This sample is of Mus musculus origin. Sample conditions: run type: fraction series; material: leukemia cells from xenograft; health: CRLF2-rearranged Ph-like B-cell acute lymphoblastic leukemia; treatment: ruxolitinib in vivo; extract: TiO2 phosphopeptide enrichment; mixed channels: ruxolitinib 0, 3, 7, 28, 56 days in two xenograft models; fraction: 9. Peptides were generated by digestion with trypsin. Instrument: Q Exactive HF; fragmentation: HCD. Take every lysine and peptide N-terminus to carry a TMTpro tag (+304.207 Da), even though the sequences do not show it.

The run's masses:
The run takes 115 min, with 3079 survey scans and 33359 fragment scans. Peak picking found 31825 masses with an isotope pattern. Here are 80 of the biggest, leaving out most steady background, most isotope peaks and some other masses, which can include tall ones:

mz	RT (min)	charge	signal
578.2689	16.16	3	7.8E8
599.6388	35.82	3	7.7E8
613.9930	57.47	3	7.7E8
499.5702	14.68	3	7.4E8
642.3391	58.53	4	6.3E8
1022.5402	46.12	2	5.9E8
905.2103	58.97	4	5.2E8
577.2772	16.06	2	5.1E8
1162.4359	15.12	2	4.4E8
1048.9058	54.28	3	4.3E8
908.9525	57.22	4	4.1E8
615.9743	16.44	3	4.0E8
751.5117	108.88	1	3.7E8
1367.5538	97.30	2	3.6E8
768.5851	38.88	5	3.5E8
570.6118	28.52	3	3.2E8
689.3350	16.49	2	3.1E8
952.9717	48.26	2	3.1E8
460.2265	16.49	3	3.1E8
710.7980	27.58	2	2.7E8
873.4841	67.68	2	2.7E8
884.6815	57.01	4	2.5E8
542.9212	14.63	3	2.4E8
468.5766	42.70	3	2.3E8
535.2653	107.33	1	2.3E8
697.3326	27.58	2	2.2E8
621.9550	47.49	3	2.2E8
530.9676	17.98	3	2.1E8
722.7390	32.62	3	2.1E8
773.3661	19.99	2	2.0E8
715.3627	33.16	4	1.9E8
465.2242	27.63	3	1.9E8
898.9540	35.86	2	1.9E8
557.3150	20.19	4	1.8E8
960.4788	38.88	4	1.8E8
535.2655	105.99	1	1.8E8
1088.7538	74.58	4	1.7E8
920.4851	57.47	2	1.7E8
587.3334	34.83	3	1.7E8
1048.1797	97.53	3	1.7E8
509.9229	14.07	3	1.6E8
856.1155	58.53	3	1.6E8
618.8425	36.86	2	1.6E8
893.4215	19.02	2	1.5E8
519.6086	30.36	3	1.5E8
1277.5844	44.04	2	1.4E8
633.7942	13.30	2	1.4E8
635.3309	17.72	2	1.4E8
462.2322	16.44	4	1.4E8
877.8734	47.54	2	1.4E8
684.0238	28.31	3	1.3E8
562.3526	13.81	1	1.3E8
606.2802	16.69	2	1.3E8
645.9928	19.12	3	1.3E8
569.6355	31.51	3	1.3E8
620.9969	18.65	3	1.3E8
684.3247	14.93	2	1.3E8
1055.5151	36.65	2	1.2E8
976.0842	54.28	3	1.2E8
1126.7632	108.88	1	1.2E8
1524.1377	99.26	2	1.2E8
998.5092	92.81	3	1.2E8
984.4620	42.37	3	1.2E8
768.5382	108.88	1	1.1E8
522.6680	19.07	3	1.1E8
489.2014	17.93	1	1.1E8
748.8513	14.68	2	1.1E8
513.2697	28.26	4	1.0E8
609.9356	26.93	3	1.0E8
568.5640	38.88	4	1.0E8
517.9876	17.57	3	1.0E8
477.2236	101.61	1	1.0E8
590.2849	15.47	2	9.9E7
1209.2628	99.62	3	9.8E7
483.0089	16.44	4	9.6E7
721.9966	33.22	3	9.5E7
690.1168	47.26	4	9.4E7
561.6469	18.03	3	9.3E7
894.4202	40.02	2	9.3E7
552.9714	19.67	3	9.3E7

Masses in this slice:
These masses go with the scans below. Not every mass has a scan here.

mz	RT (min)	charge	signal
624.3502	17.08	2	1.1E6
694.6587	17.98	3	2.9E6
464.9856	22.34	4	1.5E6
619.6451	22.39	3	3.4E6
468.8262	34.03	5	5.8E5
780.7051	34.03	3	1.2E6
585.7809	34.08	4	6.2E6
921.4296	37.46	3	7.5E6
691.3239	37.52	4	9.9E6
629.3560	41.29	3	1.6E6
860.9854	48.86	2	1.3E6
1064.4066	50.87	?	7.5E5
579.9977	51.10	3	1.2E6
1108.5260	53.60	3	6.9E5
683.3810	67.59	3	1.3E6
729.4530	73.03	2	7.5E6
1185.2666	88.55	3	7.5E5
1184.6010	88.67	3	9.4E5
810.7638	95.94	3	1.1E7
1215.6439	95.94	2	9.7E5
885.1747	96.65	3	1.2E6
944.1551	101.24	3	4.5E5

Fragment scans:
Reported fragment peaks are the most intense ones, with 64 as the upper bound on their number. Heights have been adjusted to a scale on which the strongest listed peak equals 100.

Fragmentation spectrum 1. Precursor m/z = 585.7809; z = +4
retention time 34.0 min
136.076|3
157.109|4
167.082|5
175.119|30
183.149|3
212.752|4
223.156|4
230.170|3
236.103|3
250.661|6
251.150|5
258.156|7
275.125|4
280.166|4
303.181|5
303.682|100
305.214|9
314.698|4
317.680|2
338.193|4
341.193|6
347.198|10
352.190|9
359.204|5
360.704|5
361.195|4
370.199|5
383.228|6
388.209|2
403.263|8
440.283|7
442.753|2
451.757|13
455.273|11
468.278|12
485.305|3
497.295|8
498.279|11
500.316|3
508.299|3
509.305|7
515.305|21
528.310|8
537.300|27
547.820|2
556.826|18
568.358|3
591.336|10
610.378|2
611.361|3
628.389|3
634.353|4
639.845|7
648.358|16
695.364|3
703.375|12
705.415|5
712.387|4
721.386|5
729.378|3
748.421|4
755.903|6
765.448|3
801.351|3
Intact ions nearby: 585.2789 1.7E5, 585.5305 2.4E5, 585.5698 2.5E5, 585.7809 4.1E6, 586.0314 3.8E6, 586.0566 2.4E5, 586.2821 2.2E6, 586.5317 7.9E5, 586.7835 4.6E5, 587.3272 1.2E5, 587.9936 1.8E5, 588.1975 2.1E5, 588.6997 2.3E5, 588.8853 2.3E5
Fragment matches: 175.12 y_1 | 515.31 y_4 | 258.16 y_4²⁺ | 628.39 y_5 | 314.70 y_5²⁺ | 765.45 y_6 | 383.23 y_6²⁺ | 451.76 y_7²⁺ | 508.30 y_8²⁺ | 556.83 y_9²⁺ | 468.28 b_1 | 157.11 y_1-H2O | 497.30 y_4-H2O | 498.28 y_4-NH3 | 610.38 y_5-H2O | 611.36 y_5-NH3 | 748.42 y_6-NH3 | 442.75 y_7-H2O²⁺ | 547.82 y_9-H2O²⁺ | 591.34 y_10-H3PO4²⁺ | 648.36 y_11-H3PO4²⁺ | 712.39 y_12-H3PO4²⁺ | 755.90 y_13-H3PO4²⁺ | 537.30 b_2-H3PO4 | 634.35 b_3-H3PO4 | 721.39 b_4-H3PO4 | 801.35 b_4-H2O | 440.28 a_1 | 223.16 internal-IH-CO | 251.15 internal-IH | 275.13 internal-HH | 341.19 internal-PSR | 388.21 internal-IHH | 136.08 imm(Y) | 305.21 cleaved tag
Shortlist:
1. YS(+79.97)PSQNS(+79.97)PIHHIPSRR 0.99

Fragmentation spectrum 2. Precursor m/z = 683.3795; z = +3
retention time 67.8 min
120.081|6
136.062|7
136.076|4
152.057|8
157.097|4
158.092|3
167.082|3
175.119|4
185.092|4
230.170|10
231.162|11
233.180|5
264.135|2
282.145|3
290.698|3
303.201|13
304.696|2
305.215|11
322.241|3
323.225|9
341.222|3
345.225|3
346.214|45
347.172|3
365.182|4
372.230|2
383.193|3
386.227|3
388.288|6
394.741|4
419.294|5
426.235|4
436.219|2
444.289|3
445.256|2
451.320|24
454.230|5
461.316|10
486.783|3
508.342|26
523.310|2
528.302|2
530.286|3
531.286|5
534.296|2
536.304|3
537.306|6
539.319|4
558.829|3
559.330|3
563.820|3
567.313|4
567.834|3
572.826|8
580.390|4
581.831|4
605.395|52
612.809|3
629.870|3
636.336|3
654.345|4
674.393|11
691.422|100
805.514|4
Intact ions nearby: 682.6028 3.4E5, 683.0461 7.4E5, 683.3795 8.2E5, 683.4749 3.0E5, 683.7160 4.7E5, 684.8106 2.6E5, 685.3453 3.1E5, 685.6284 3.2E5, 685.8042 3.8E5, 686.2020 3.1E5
Fragment matches: 451.32 y_1 | 508.34 y_2 | 605.40 y_3 | 303.20 y_3²⁺ | 805.51 y_5 | 629.87 y_10²⁺ | 461.32 b_1 | 231.16 b_1²⁺ | 304.70 b_2²⁺ | 691.42 b_3-H3PO4 | 346.21 b_3-H3PO4²⁺ | 394.74 b_4-H3PO4²⁺ | 486.78 b_6-H3PO4²⁺ | 537.31 b_7-H3PO4²⁺ | 572.83 b_8-H3PO4²⁺ | 612.81 b_8-H2O²⁺ | 580.39 a_2 | 157.10 internal-PS-CO | 167.08 internal-PS-H2O | 185.09 internal-PS | 264.14 internal-PPS-H2O | 282.15 internal-PPS | 383.19 internal-PPST | 454.23 internal-PPSTA | 567.31 internal-PPSTAL | 120.08 imm(F) | 305.22 cleaved tag
Shortlist:
1. RFT(+79.97)PPSTALSPGK isolated at M+1 0.90

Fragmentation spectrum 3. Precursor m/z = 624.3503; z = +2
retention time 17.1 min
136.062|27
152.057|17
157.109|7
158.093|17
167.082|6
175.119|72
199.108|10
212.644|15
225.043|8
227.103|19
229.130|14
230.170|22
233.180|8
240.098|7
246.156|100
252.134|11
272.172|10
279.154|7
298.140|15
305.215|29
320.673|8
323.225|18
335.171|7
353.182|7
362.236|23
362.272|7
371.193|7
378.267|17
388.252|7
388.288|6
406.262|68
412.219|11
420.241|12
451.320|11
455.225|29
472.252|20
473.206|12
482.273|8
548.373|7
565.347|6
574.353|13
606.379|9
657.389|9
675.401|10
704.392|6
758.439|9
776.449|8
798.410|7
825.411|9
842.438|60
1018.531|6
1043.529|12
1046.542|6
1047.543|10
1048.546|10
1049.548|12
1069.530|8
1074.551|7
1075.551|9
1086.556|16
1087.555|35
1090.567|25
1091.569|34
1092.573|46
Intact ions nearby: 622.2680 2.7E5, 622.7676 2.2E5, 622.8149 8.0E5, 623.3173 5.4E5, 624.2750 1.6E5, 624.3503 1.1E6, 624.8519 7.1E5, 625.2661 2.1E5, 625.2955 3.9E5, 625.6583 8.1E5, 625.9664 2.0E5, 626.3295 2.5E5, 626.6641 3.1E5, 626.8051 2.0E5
Fragment matches: 175.12 y_1 | 246.16 y_2 | 472.25 y_4 | 842.44 y_8 | 406.26 b_1 | 574.35 b_3 | 675.40 b_4 | 776.45 b_5 | 157.11 y_1-H2O | 158.09 y_1-NH3 | 229.13 y_2-NH3 | 455.23 y_4-NH3 | 825.41 y_8-NH3 | 657.39 b_4-H2O | 758.44 b_5-H2O | 378.27 a_1 | 199.11 internal-TP | 227.10 internal-PE | 298.14 internal-PEA | 371.19 internal-PATT | 305.22 cleaved tag
Shortlist:
1. TPATTPEAR 0.99

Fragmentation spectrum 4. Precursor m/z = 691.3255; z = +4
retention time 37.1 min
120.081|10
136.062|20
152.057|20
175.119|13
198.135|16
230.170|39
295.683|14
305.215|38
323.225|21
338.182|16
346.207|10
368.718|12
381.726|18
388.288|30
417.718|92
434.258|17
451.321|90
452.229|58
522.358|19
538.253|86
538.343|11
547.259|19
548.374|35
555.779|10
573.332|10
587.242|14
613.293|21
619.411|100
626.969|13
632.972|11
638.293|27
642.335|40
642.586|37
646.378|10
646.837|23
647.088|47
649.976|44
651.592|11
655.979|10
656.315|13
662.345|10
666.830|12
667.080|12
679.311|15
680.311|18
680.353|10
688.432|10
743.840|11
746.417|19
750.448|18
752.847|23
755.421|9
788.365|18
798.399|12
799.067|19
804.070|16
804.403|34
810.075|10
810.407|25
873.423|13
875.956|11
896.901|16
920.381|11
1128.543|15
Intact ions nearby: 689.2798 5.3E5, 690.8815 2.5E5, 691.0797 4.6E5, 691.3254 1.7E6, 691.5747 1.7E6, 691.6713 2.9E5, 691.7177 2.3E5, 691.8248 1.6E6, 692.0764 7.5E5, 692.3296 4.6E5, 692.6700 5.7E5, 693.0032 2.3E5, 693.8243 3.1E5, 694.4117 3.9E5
Fragment matches: 451.32 y_1 | 522.36 y_2 | 619.41 y_3 | 434.26 b_1 | 295.68 b_2²⁺ | 417.72 b_4²⁺ | 587.24 b_7²⁺ | 688.43 y_4-H3PO4 | 646.38 y_9-H3PO4²⁺ | 746.42 y_11-H3PO4²⁺ | 573.33 b_2-NH3 | 452.23 b_5-H3PO4²⁺ | 538.25 b_7-H3PO4²⁺ | 638.29 b_9-H3PO4²⁺ | 752.85 b_11-H3PO4²⁺ | 788.37 b_12-H3PO4²⁺ | 666.83 p-H3PO4⁴⁺ | 120.08 imm(F) | 305.22 cleaved tag | 667.08 p-H3PO4⁴⁺ 13C
Shortlist:
1. EREDS(+79.97)GDAETQAFRS(+79.97)PAK 0.99

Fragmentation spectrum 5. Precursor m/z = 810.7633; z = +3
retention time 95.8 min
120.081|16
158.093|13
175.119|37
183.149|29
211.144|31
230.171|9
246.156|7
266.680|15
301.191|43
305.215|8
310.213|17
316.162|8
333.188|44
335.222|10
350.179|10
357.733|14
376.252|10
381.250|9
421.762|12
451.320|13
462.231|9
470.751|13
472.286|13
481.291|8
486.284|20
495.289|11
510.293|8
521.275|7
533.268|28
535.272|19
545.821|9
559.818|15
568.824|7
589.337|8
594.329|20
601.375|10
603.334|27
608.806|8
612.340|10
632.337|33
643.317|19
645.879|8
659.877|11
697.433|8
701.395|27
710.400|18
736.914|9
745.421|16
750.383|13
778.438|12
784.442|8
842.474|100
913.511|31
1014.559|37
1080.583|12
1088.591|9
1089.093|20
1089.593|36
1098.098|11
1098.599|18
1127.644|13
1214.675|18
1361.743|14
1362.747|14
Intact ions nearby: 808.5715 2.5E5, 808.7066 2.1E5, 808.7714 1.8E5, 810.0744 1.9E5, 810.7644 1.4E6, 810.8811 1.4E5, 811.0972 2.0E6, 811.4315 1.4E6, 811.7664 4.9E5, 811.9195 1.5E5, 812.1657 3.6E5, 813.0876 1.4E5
Fragment matches: 175.12 y_1 | 246.16 y_2 | 333.19 y_3 | 462.23 y_4 | 533.27 y_5 | 632.34 y_6 | 745.42 y_7 | 842.47 y_8 | 913.51 y_9 | 1014.56 y_10 | 1127.64 y_11 | 1214.68 y_12 | 1361.74 y_13 | 376.25 b_1 | 266.68 b_2²⁺ | 350.18 b_3²⁺ | 470.75 b_5²⁺ | 535.27 b_6²⁺ | 608.81 b_7²⁺ | 158.09 y_1-NH3 | 316.16 y_3-NH3 | 601.38 b_3-H3PO4 | 301.19 b_3-H3PO4²⁺ | 357.73 b_4-H3PO4²⁺ | 421.76 b_5-H3PO4²⁺ | 486.28 b_6-H3PO4²⁺ | 559.82 b_7-H3PO4²⁺ | 603.33 b_8-H3PO4²⁺ | 643.32 b_8-H2O²⁺ | 659.88 b_9-H3PO4²⁺ | 710.40 b_10-H3PO4²⁺ | 750.38 b_10-H2O²⁺ | 183.15 internal-PL-CO | 211.14 internal-PL | 310.21 internal-PLV | 381.25 internal-APLV | 510.29 internal-PLVAE | 120.08 imm(F) | 305.22 cleaved tag | 1362.75 y_13 13C
Shortlist:
1. ARS(+79.97)IQEFSLTAPLVAESAR 0.99

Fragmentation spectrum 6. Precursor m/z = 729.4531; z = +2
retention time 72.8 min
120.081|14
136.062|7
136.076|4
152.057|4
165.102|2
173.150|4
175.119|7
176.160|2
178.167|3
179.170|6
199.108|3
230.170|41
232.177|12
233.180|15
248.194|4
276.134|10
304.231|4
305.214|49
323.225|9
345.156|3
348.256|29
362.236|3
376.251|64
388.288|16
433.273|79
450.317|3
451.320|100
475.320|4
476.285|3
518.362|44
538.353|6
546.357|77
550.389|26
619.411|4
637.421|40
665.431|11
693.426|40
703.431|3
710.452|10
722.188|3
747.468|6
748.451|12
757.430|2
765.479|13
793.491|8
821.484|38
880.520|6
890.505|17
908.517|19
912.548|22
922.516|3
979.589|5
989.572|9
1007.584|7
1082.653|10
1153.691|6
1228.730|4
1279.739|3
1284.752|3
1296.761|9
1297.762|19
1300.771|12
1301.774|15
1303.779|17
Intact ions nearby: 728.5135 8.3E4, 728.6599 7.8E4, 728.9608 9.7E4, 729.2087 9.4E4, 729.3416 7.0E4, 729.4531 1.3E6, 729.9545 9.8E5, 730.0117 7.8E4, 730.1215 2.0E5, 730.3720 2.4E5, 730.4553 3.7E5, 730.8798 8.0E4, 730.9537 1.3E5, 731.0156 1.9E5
Fragment matches: 451.32 y_1 | 550.39 y_2 | 637.42 y_3 | 765.48 y_4 | 912.55 y_5 | 433.27 b_1 | 546.36 b_2 | 693.43 b_3 | 821.48 b_4 | 908.52 b_5 | 1007.58 b_6 | 619.41 y_3-H2O | 747.47 y_4-H2O | 748.45 y_4-NH3 | 890.51 b_5-H2O | 989.57 b_6-H2O | 518.36 a_2 | 665.43 a_3 | 793.49 a_4 | 880.52 a_5 | 979.59 a_6 | 276.13 internal-FQ | 120.08 imm(F) | 305.21 cleaved tag
Shortlist:
1. QLFQSVK 0.99

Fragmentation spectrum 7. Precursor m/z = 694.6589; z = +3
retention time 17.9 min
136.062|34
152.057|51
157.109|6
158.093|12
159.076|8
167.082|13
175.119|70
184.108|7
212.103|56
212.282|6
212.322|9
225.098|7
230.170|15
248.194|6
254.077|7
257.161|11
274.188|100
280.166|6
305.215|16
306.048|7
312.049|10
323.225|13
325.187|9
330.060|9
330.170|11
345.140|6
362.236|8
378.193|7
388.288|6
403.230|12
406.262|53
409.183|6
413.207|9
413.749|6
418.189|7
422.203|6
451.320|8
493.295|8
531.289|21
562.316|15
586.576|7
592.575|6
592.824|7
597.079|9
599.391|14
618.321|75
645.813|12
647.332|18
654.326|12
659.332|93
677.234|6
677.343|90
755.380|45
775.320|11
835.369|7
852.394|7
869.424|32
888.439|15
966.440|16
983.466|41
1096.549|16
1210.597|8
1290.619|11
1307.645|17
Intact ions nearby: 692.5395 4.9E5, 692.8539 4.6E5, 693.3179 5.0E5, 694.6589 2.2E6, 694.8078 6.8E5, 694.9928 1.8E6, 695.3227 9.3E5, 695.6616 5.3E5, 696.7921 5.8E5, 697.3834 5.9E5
Fragment matches: 175.12 y_1 | 274.19 y_2 | 403.23 y_3 | 531.29 y_4 | 618.32 y_5 | 755.38 y_6 | 378.19 y_6²⁺ | 869.42 y_7 | 983.47 y_8 | 1096.55 y_9 | 1210.60 y_10 | 1307.65 y_11 | 654.33 y_11²⁺ | 406.26 b_1 | 493.30 b_2 | 775.32 b_4 | 157.11 y_1-H2O | 158.09 y_1-NH3 | 257.16 y_2-NH3 | 852.39 y_7-NH3 | 966.44 y_8-NH3 | 1290.62 y_11-NH3 | 645.81 y_11-NH3²⁺ | 562.32 b_3-H3PO4 | 677.34 b_4-H3PO4 | 888.44 b_6-H3PO4 | 184.11 internal-PN-CO | 212.10 internal-PN | 225.10 internal-HS | 325.19 internal-PNL | 345.14 internal-SQE | 305.22 cleaved tag
Shortlist:
1. TSS(+79.97)DPNLNNHSQEVR 0.95

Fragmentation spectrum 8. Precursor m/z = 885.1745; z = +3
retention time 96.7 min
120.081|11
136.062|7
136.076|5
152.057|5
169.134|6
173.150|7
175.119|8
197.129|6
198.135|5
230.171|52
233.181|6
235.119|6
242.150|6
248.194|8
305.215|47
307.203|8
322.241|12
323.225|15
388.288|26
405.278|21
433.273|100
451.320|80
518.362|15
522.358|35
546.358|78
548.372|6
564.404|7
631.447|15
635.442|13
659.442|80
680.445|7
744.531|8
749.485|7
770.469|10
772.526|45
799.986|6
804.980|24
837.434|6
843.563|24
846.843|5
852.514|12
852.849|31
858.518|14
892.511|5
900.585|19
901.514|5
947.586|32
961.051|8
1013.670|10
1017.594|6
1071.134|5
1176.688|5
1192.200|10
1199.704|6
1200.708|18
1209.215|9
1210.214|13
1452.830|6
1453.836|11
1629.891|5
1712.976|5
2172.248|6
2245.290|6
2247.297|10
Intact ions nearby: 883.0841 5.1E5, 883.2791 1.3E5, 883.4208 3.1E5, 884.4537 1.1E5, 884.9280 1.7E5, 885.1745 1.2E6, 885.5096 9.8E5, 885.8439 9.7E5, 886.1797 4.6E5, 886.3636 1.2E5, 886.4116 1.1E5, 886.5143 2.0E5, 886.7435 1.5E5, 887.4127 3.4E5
Fragment matches: 451.32 y_1 | 522.36 y_2 | 635.44 y_3 | 749.49 y_4 | 947.59 y_6 | 433.27 b_1 | 546.36 b_2 | 659.44 b_3 | 772.53 b_4 | 843.56 b_5 | 900.59 b_6 | 1013.67 b_7 | 770.47 b_12²⁺ | 1712.98 y_14-H3PO4 | 892.51 y_15-H3PO4²⁺ | 804.98 b_13-H3PO4²⁺ | 961.05 b_16-H3PO4²⁺ | 1017.59 b_17-H3PO4²⁺ | 405.28 a_1 | 518.36 a_2 | 631.45 a_3 | 744.53 a_4 | 852.51 p-H3PO4³⁺ | 242.15 internal-LQ | 305.22 cleaved tag | 852.85 p-H3PO4³⁺ 13C
Shortlist:
1. QLLLAGLQNAGRS(+79.97)PTNLAK 0.99

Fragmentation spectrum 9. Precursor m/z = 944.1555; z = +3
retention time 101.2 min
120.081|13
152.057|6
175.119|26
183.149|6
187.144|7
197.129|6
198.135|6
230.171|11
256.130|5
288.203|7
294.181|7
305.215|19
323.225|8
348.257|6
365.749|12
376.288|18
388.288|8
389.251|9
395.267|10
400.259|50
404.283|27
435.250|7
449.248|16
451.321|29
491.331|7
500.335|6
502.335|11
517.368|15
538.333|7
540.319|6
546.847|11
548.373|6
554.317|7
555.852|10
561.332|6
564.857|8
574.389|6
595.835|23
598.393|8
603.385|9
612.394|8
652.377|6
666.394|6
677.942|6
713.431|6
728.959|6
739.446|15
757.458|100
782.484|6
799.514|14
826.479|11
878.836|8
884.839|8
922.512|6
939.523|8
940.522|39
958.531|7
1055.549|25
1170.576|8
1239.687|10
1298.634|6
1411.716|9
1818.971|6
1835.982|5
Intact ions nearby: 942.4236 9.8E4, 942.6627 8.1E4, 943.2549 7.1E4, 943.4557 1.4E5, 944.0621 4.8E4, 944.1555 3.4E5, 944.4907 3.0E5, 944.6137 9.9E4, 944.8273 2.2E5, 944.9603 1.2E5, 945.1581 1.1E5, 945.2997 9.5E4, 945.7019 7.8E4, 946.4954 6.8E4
Fragment matches: 175.12 y_1 | 288.20 y_2 | 389.25 y_3 | 502.34 y_4 | 603.39 y_5 | 757.46 y_7 | 404.28 b_1 | 517.37 b_2 | 574.39 b_3 | 365.75 b_4²⁺ | 449.25 b_5²⁺ | 554.32 b_7²⁺ | 739.45 y_7-H2O | 826.48 y_8-H3PO4 | 940.52 y_9-H3PO4 | 1055.55 y_10-H3PO4 | 1170.58 y_11-H3PO4 | 1298.63 y_12-H3PO4 | 1411.72 y_13-H3PO4 | 1835.98 y_17-H3PO4 | 799.51 b_5-H3PO4 | 400.26 b_5-H3PO4²⁺ | 555.85 b_8-H3PO4²⁺ | 595.84 b_8-H2O²⁺ | 612.39 b_9-H3PO4²⁺ | 652.38 b_9-H2O²⁺ | 376.29 a_1 | 256.13 internal-PGT | 305.22 cleaved tag
Shortlist:
1. VLGRS(+79.97)PLTILQDDNS(+79.97)PGTLTLR 0.99

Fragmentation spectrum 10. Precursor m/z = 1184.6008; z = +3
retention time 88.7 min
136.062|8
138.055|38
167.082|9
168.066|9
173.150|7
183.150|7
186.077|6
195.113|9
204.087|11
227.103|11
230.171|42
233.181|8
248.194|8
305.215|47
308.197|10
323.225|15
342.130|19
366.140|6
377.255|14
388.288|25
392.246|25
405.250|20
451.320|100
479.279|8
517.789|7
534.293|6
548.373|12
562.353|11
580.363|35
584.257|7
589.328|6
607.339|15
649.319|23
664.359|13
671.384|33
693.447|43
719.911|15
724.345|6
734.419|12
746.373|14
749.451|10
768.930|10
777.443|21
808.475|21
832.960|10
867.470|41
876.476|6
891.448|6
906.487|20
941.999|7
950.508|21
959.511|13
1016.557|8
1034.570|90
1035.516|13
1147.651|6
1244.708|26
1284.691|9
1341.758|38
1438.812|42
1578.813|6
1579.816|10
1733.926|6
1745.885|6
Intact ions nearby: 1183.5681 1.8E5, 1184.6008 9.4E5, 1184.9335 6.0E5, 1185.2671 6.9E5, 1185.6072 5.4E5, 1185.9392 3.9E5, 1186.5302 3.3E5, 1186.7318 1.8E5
Fragment matches: 451.32 y_1 | 580.36 y_2 | 693.45 y_3 | 808.48 y_4 | 1034.57 y_6 | 517.79 y_6²⁺ | 1147.65 y_7 | 1244.71 y_8 | 1341.76 y_9 | 671.38 y_9²⁺ | 1438.81 y_10 | 719.91 y_10²⁺ | 392.25 b_1 | 479.28 b_2 | 607.34 b_3 | 664.36 b_4 | 777.44 b_5 | 906.49 b_6 | 734.42 b_8²⁺ | 562.35 y_2-H2O | 1016.56 y_6-H2O | 589.33 b_3-H2O | 768.93 b_9-H3PO4²⁺ | 832.96 b_10-H3PO4²⁺ | 876.48 b_11-H3PO4²⁺ | 749.45 a_5 | 195.11 internal-PP | 227.10 internal-PE | 308.20 internal-PPL | 342.13 internal-PED | 405.25 internal-PPPL | 534.29 internal-PPLPE | 584.26 internal-PEDLE | 649.32 internal-PPLPED | 305.22 cleaved tag
Shortlist:
1. SSQGLEEKS(+79.97)QSPS(+79.97)PPPLPEDLEK 0.90
2. SSQGLEEKS(+79.97)QS(+79.97)PSPPPLPEDLEK 0.05

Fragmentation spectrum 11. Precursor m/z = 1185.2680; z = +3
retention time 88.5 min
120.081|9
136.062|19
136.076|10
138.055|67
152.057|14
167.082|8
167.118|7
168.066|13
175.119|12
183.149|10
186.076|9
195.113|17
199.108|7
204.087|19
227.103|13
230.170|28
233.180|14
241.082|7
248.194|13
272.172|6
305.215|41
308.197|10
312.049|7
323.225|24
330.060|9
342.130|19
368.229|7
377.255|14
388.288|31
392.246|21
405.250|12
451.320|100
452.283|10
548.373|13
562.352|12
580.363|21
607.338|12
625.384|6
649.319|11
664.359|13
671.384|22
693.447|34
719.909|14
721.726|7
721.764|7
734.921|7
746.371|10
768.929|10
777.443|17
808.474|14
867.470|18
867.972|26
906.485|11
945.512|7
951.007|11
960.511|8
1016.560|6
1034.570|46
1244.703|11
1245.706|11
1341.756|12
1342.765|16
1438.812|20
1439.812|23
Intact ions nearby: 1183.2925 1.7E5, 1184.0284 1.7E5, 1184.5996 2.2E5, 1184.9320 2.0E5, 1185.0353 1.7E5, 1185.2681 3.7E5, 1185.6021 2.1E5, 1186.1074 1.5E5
Fragment matches: 451.32 y_1 | 580.36 y_2 | 693.45 y_3 | 808.47 y_4 | 1034.57 y_6 | 1244.70 y_8 | 1341.76 y_9 | 671.38 y_9²⁺ | 1438.81 y_10 | 719.91 y_10²⁺ | 392.25 b_1 | 607.34 b_3 | 664.36 b_4 | 777.44 b_5 | 906.49 b_6 | 562.35 y_2-H2O | 1016.56 y_6-H2O | 768.93 b_9-H3PO4²⁺ | 308.20 internal-PPL | 342.13 internal-PED | 405.25 internal-PPPL | 649.32 internal-PPLPED | 305.22 cleaved tag | 1245.71 y_8 13C | 1342.77 y_9 13C | 1439.81 y_10 13C
Shortlist:
1. SSQGLEEKS(+79.97)QSPS(+79.97)PPPLPEDLEK isolated at M+2 0.45
2. SSQGLEEKS(+79.97)QS(+79.97)PSPPPLPEDLEK isolated at M+2 0.40
3. SSQGLEEKSQS(+79.97)PS(+79.97)PPPLPEDLEK isolated at M+2 0.10

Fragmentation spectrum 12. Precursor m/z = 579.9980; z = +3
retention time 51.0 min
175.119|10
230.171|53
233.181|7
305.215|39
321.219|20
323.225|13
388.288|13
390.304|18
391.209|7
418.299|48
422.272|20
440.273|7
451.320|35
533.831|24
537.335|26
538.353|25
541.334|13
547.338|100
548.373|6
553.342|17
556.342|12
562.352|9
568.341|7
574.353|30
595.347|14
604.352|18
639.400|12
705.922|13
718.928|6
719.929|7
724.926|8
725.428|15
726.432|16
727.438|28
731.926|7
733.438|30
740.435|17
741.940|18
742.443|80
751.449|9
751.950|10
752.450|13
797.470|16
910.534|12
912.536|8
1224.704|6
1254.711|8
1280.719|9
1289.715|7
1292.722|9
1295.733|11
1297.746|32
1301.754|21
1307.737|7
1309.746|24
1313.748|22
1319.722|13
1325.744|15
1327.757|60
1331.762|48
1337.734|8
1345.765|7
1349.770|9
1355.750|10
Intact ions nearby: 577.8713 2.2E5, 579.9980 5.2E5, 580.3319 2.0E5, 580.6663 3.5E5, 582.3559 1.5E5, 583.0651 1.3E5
Fragment matches: 451.32 y_1 | 538.35 y_2 | 639.40 y_3 | 726.43 y_4 | 797.47 y_5 | 533.83 y_7²⁺ | 418.30 b_1 | 568.34 y_8-H3PO4²⁺ | 574.35 b_3-H3PO4 | 422.27 b_5-H3PO4²⁺ | 595.35 b_9-H3PO4²⁺ | 390.30 a_1 | 547.34 p-H3PO4³⁺ | 305.22 cleaved tag
Shortlist:
1. LSS(+79.97)LRASTSK 0.95

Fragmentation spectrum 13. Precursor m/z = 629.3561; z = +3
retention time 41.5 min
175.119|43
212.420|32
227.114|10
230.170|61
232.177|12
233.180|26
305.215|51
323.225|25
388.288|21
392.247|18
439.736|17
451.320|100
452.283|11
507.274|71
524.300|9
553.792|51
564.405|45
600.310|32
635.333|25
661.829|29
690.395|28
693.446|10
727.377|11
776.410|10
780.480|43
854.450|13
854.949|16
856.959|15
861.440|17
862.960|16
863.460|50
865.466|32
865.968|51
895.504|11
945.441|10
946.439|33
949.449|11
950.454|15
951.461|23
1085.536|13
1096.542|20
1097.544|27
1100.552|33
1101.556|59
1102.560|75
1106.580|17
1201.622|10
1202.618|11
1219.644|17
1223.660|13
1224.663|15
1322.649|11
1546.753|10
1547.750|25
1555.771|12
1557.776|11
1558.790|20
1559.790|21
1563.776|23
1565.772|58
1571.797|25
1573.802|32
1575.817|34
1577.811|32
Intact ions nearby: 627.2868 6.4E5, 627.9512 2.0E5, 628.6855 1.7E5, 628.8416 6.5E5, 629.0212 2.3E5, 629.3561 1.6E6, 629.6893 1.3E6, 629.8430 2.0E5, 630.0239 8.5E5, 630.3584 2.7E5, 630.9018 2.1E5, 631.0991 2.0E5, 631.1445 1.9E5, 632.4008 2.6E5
Fragment matches: 451.32 y_1 | 564.41 y_2 | 693.45 y_3 | 780.48 y_4 | 895.50 y_5 | 690.40 y_9²⁺ | 392.25 b_1 | 507.27 b_2 | 635.33 b_3 | 439.74 b_5²⁺ | 1106.58 b_7 | 553.79 b_7²⁺ | 1322.65 b_9 | 661.83 b_9²⁺ | 861.44 b_5-NH3 | 305.22 cleaved tag
Shortlist:
1. SDQSRLDSELK 0.99

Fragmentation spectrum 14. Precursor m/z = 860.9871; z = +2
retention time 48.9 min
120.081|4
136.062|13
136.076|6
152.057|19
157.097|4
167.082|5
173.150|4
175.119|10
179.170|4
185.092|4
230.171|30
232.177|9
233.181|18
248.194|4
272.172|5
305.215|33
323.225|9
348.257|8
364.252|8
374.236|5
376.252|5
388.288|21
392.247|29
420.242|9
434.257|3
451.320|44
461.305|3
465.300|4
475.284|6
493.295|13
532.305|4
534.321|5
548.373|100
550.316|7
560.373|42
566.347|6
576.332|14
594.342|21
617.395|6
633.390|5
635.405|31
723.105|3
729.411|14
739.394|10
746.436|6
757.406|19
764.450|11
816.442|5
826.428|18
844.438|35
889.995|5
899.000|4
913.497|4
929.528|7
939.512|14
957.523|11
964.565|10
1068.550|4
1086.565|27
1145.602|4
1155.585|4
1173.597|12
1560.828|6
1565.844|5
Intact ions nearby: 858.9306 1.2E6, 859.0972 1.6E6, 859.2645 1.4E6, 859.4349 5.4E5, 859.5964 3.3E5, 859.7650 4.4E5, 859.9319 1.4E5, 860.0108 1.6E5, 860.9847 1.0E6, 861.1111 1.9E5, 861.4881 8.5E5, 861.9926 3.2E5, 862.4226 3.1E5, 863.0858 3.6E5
Fragment matches: 451.32 y_1 | 548.37 y_2 | 635.41 y_3 | 764.45 y_4 | 964.57 y_6 | 392.25 b_1 | 493.30 b_2 | 594.34 b_3 | 757.41 b_4 | 844.44 b_5 | 957.52 b_6 | 1086.57 b_7 | 1173.60 b_8 | 617.40 y_3-H2O | 746.44 y_4-H2O | 475.28 b_2-H2O | 576.33 b_3-H2O | 739.39 b_4-H2O | 826.43 b_5-H2O | 939.51 b_6-H2O | 1068.55 b_7-H2O | 1155.59 b_8-H2O | 364.25 a_1 | 465.30 a_2 | 566.35 a_3 | 729.41 a_4 | 816.44 a_5 | 929.53 a_6 | 1145.60 a_8 | 157.10 internal-SP-CO | 167.08 internal-SP-H2O | 185.09 internal-SP | 136.08 imm(Y) | 305.22 cleaved tag
Shortlist:
1. STTYSLESPK 0.99

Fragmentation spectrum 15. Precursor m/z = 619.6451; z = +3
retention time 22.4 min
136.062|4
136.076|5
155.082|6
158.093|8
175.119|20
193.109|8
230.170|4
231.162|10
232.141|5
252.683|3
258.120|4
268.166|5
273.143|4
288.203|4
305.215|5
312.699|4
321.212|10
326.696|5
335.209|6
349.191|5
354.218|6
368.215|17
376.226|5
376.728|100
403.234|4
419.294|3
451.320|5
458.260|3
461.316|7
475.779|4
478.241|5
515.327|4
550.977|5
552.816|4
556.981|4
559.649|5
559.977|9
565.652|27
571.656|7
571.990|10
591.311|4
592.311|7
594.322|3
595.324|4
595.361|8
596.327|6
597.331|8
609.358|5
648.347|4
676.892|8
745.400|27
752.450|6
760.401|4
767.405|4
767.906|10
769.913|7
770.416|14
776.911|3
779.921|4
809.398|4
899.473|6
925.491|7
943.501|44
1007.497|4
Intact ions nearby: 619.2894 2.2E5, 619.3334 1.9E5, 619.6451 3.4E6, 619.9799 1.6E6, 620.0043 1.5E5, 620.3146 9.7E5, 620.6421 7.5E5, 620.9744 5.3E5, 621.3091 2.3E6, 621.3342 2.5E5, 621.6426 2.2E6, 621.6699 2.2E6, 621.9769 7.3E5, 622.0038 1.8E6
Fragment matches: 175.12 y_1 | 232.14 y_2 | 809.40 y_7 | 1007.50 y_9 | 461.32 b_1 | 231.16 b_1²⁺ | 335.21 b_3²⁺ | 158.09 y_1-NH3 | 478.24 y_4-CH4SO | 648.35 y_6-CH4SO | 745.40 y_7-CH4SO | 943.50 y_9-CH4SO | 515.33 b_2-NH3 | 326.70 b_3-NH3²⁺ | 752.45 b_4-H3PO4 | 376.73 b_4-H3PO4²⁺ | 475.78 b_6-H3PO4²⁺ | 552.82 b_8-H3PO4²⁺ | 609.36 b_9-H3PO4²⁺ | 268.17 internal-PGI | 136.08 imm(Y) | 305.22 cleaved tag
Shortlist:
1. RAHT(+79.97)PTPGIYM(+15.99)GR 0.99

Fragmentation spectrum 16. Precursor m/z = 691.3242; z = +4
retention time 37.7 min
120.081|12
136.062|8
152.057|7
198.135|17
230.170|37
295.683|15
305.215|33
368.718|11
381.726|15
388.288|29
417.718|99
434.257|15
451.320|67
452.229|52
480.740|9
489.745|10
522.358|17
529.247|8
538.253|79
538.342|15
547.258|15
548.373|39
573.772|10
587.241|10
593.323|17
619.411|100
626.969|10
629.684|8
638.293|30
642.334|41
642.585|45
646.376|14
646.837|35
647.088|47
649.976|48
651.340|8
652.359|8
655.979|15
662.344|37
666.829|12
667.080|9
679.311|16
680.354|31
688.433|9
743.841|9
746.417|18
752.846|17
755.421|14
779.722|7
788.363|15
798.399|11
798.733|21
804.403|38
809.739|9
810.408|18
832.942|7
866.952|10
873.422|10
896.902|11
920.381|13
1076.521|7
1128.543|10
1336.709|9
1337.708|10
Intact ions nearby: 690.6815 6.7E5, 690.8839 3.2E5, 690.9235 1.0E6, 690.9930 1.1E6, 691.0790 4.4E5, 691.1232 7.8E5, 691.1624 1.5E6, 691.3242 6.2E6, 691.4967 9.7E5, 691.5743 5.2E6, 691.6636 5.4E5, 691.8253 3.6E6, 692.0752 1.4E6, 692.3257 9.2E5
Same precursor as scan 4. The peaks in common include scan 4's b_1, b_2²⁺, b_4²⁺, b_7²⁺, y_1, y_2 and y_3.
Fragment matches: 451.32 y_1 | 522.36 y_2 | 619.41 y_3 | 434.26 b_1 | 295.68 b_2²⁺ | 417.72 b_4²⁺ | 587.24 b_7²⁺ | 688.43 y_4-H3PO4 | 646.38 y_9-H3PO4²⁺ | 746.42 y_11-H3PO4²⁺ | 452.23 b_5-H3PO4²⁺ | 480.74 b_6-H3PO4²⁺ | 538.25 b_7-H3PO4²⁺ | 573.77 b_8-H3PO4²⁺ | 638.29 b_9-H3PO4²⁺ | 752.85 b_11-H3PO4²⁺ | 788.36 b_12-H3PO4²⁺ | 666.83 p-H3PO4⁴⁺ | 120.08 imm(F) | 305.22 cleaved tag | 667.08 p-H3PO4⁴⁺ 13C
Shortlist:
1. EREDS(+79.97)GDAETQAFRS(+79.97)PAK 0.99

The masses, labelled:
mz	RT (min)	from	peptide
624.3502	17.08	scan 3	TPATTPEAR
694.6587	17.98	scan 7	TSS(+79.97)DPNLNNHSQEVR
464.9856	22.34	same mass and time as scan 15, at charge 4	RAHT(+79.97)PTPGIYM(+15.99)GR
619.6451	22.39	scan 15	RAHT(+79.97)PTPGIYM(+15.99)GR
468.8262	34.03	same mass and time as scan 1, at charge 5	YS(+79.97)PSQNS(+79.97)PIHHIPSRR
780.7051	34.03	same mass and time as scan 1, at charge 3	YS(+79.97)PSQNS(+79.97)PIHHIPSRR
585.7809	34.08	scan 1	YS(+79.97)PSQNS(+79.97)PIHHIPSRR
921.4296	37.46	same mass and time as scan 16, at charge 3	EREDS(+79.97)GDAETQAFRS(+79.97)PAK
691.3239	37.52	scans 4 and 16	EREDS(+79.97)GDAETQAFRS(+79.97)PAK
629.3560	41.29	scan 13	SDQSRLDSELK
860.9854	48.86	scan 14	STTYSLESPK
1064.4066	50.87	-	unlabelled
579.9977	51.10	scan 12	LSS(+79.97)LRASTSK
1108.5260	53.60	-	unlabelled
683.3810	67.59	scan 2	RFT(+79.97)PPSTALSPGK isolated at M+1
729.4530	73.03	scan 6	QLFQSVK
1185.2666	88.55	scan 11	SSQGLEEKS(+79.97)QSPS(+79.97)PPPLPEDLEK isolated at M+2 (site uncertain)
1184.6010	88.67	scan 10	SSQGLEEKS(+79.97)QSPS(+79.97)PPPLPEDLEK (site uncertain)
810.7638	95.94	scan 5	ARS(+79.97)IQEFSLTAPLVAESAR
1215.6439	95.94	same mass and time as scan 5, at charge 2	ARS(+79.97)IQEFSLTAPLVAESAR
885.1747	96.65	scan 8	QLLLAGLQNAGRS(+79.97)PTNLAK
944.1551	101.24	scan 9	VLGRS(+79.97)PLTILQDDNS(+79.97)PGTLTLR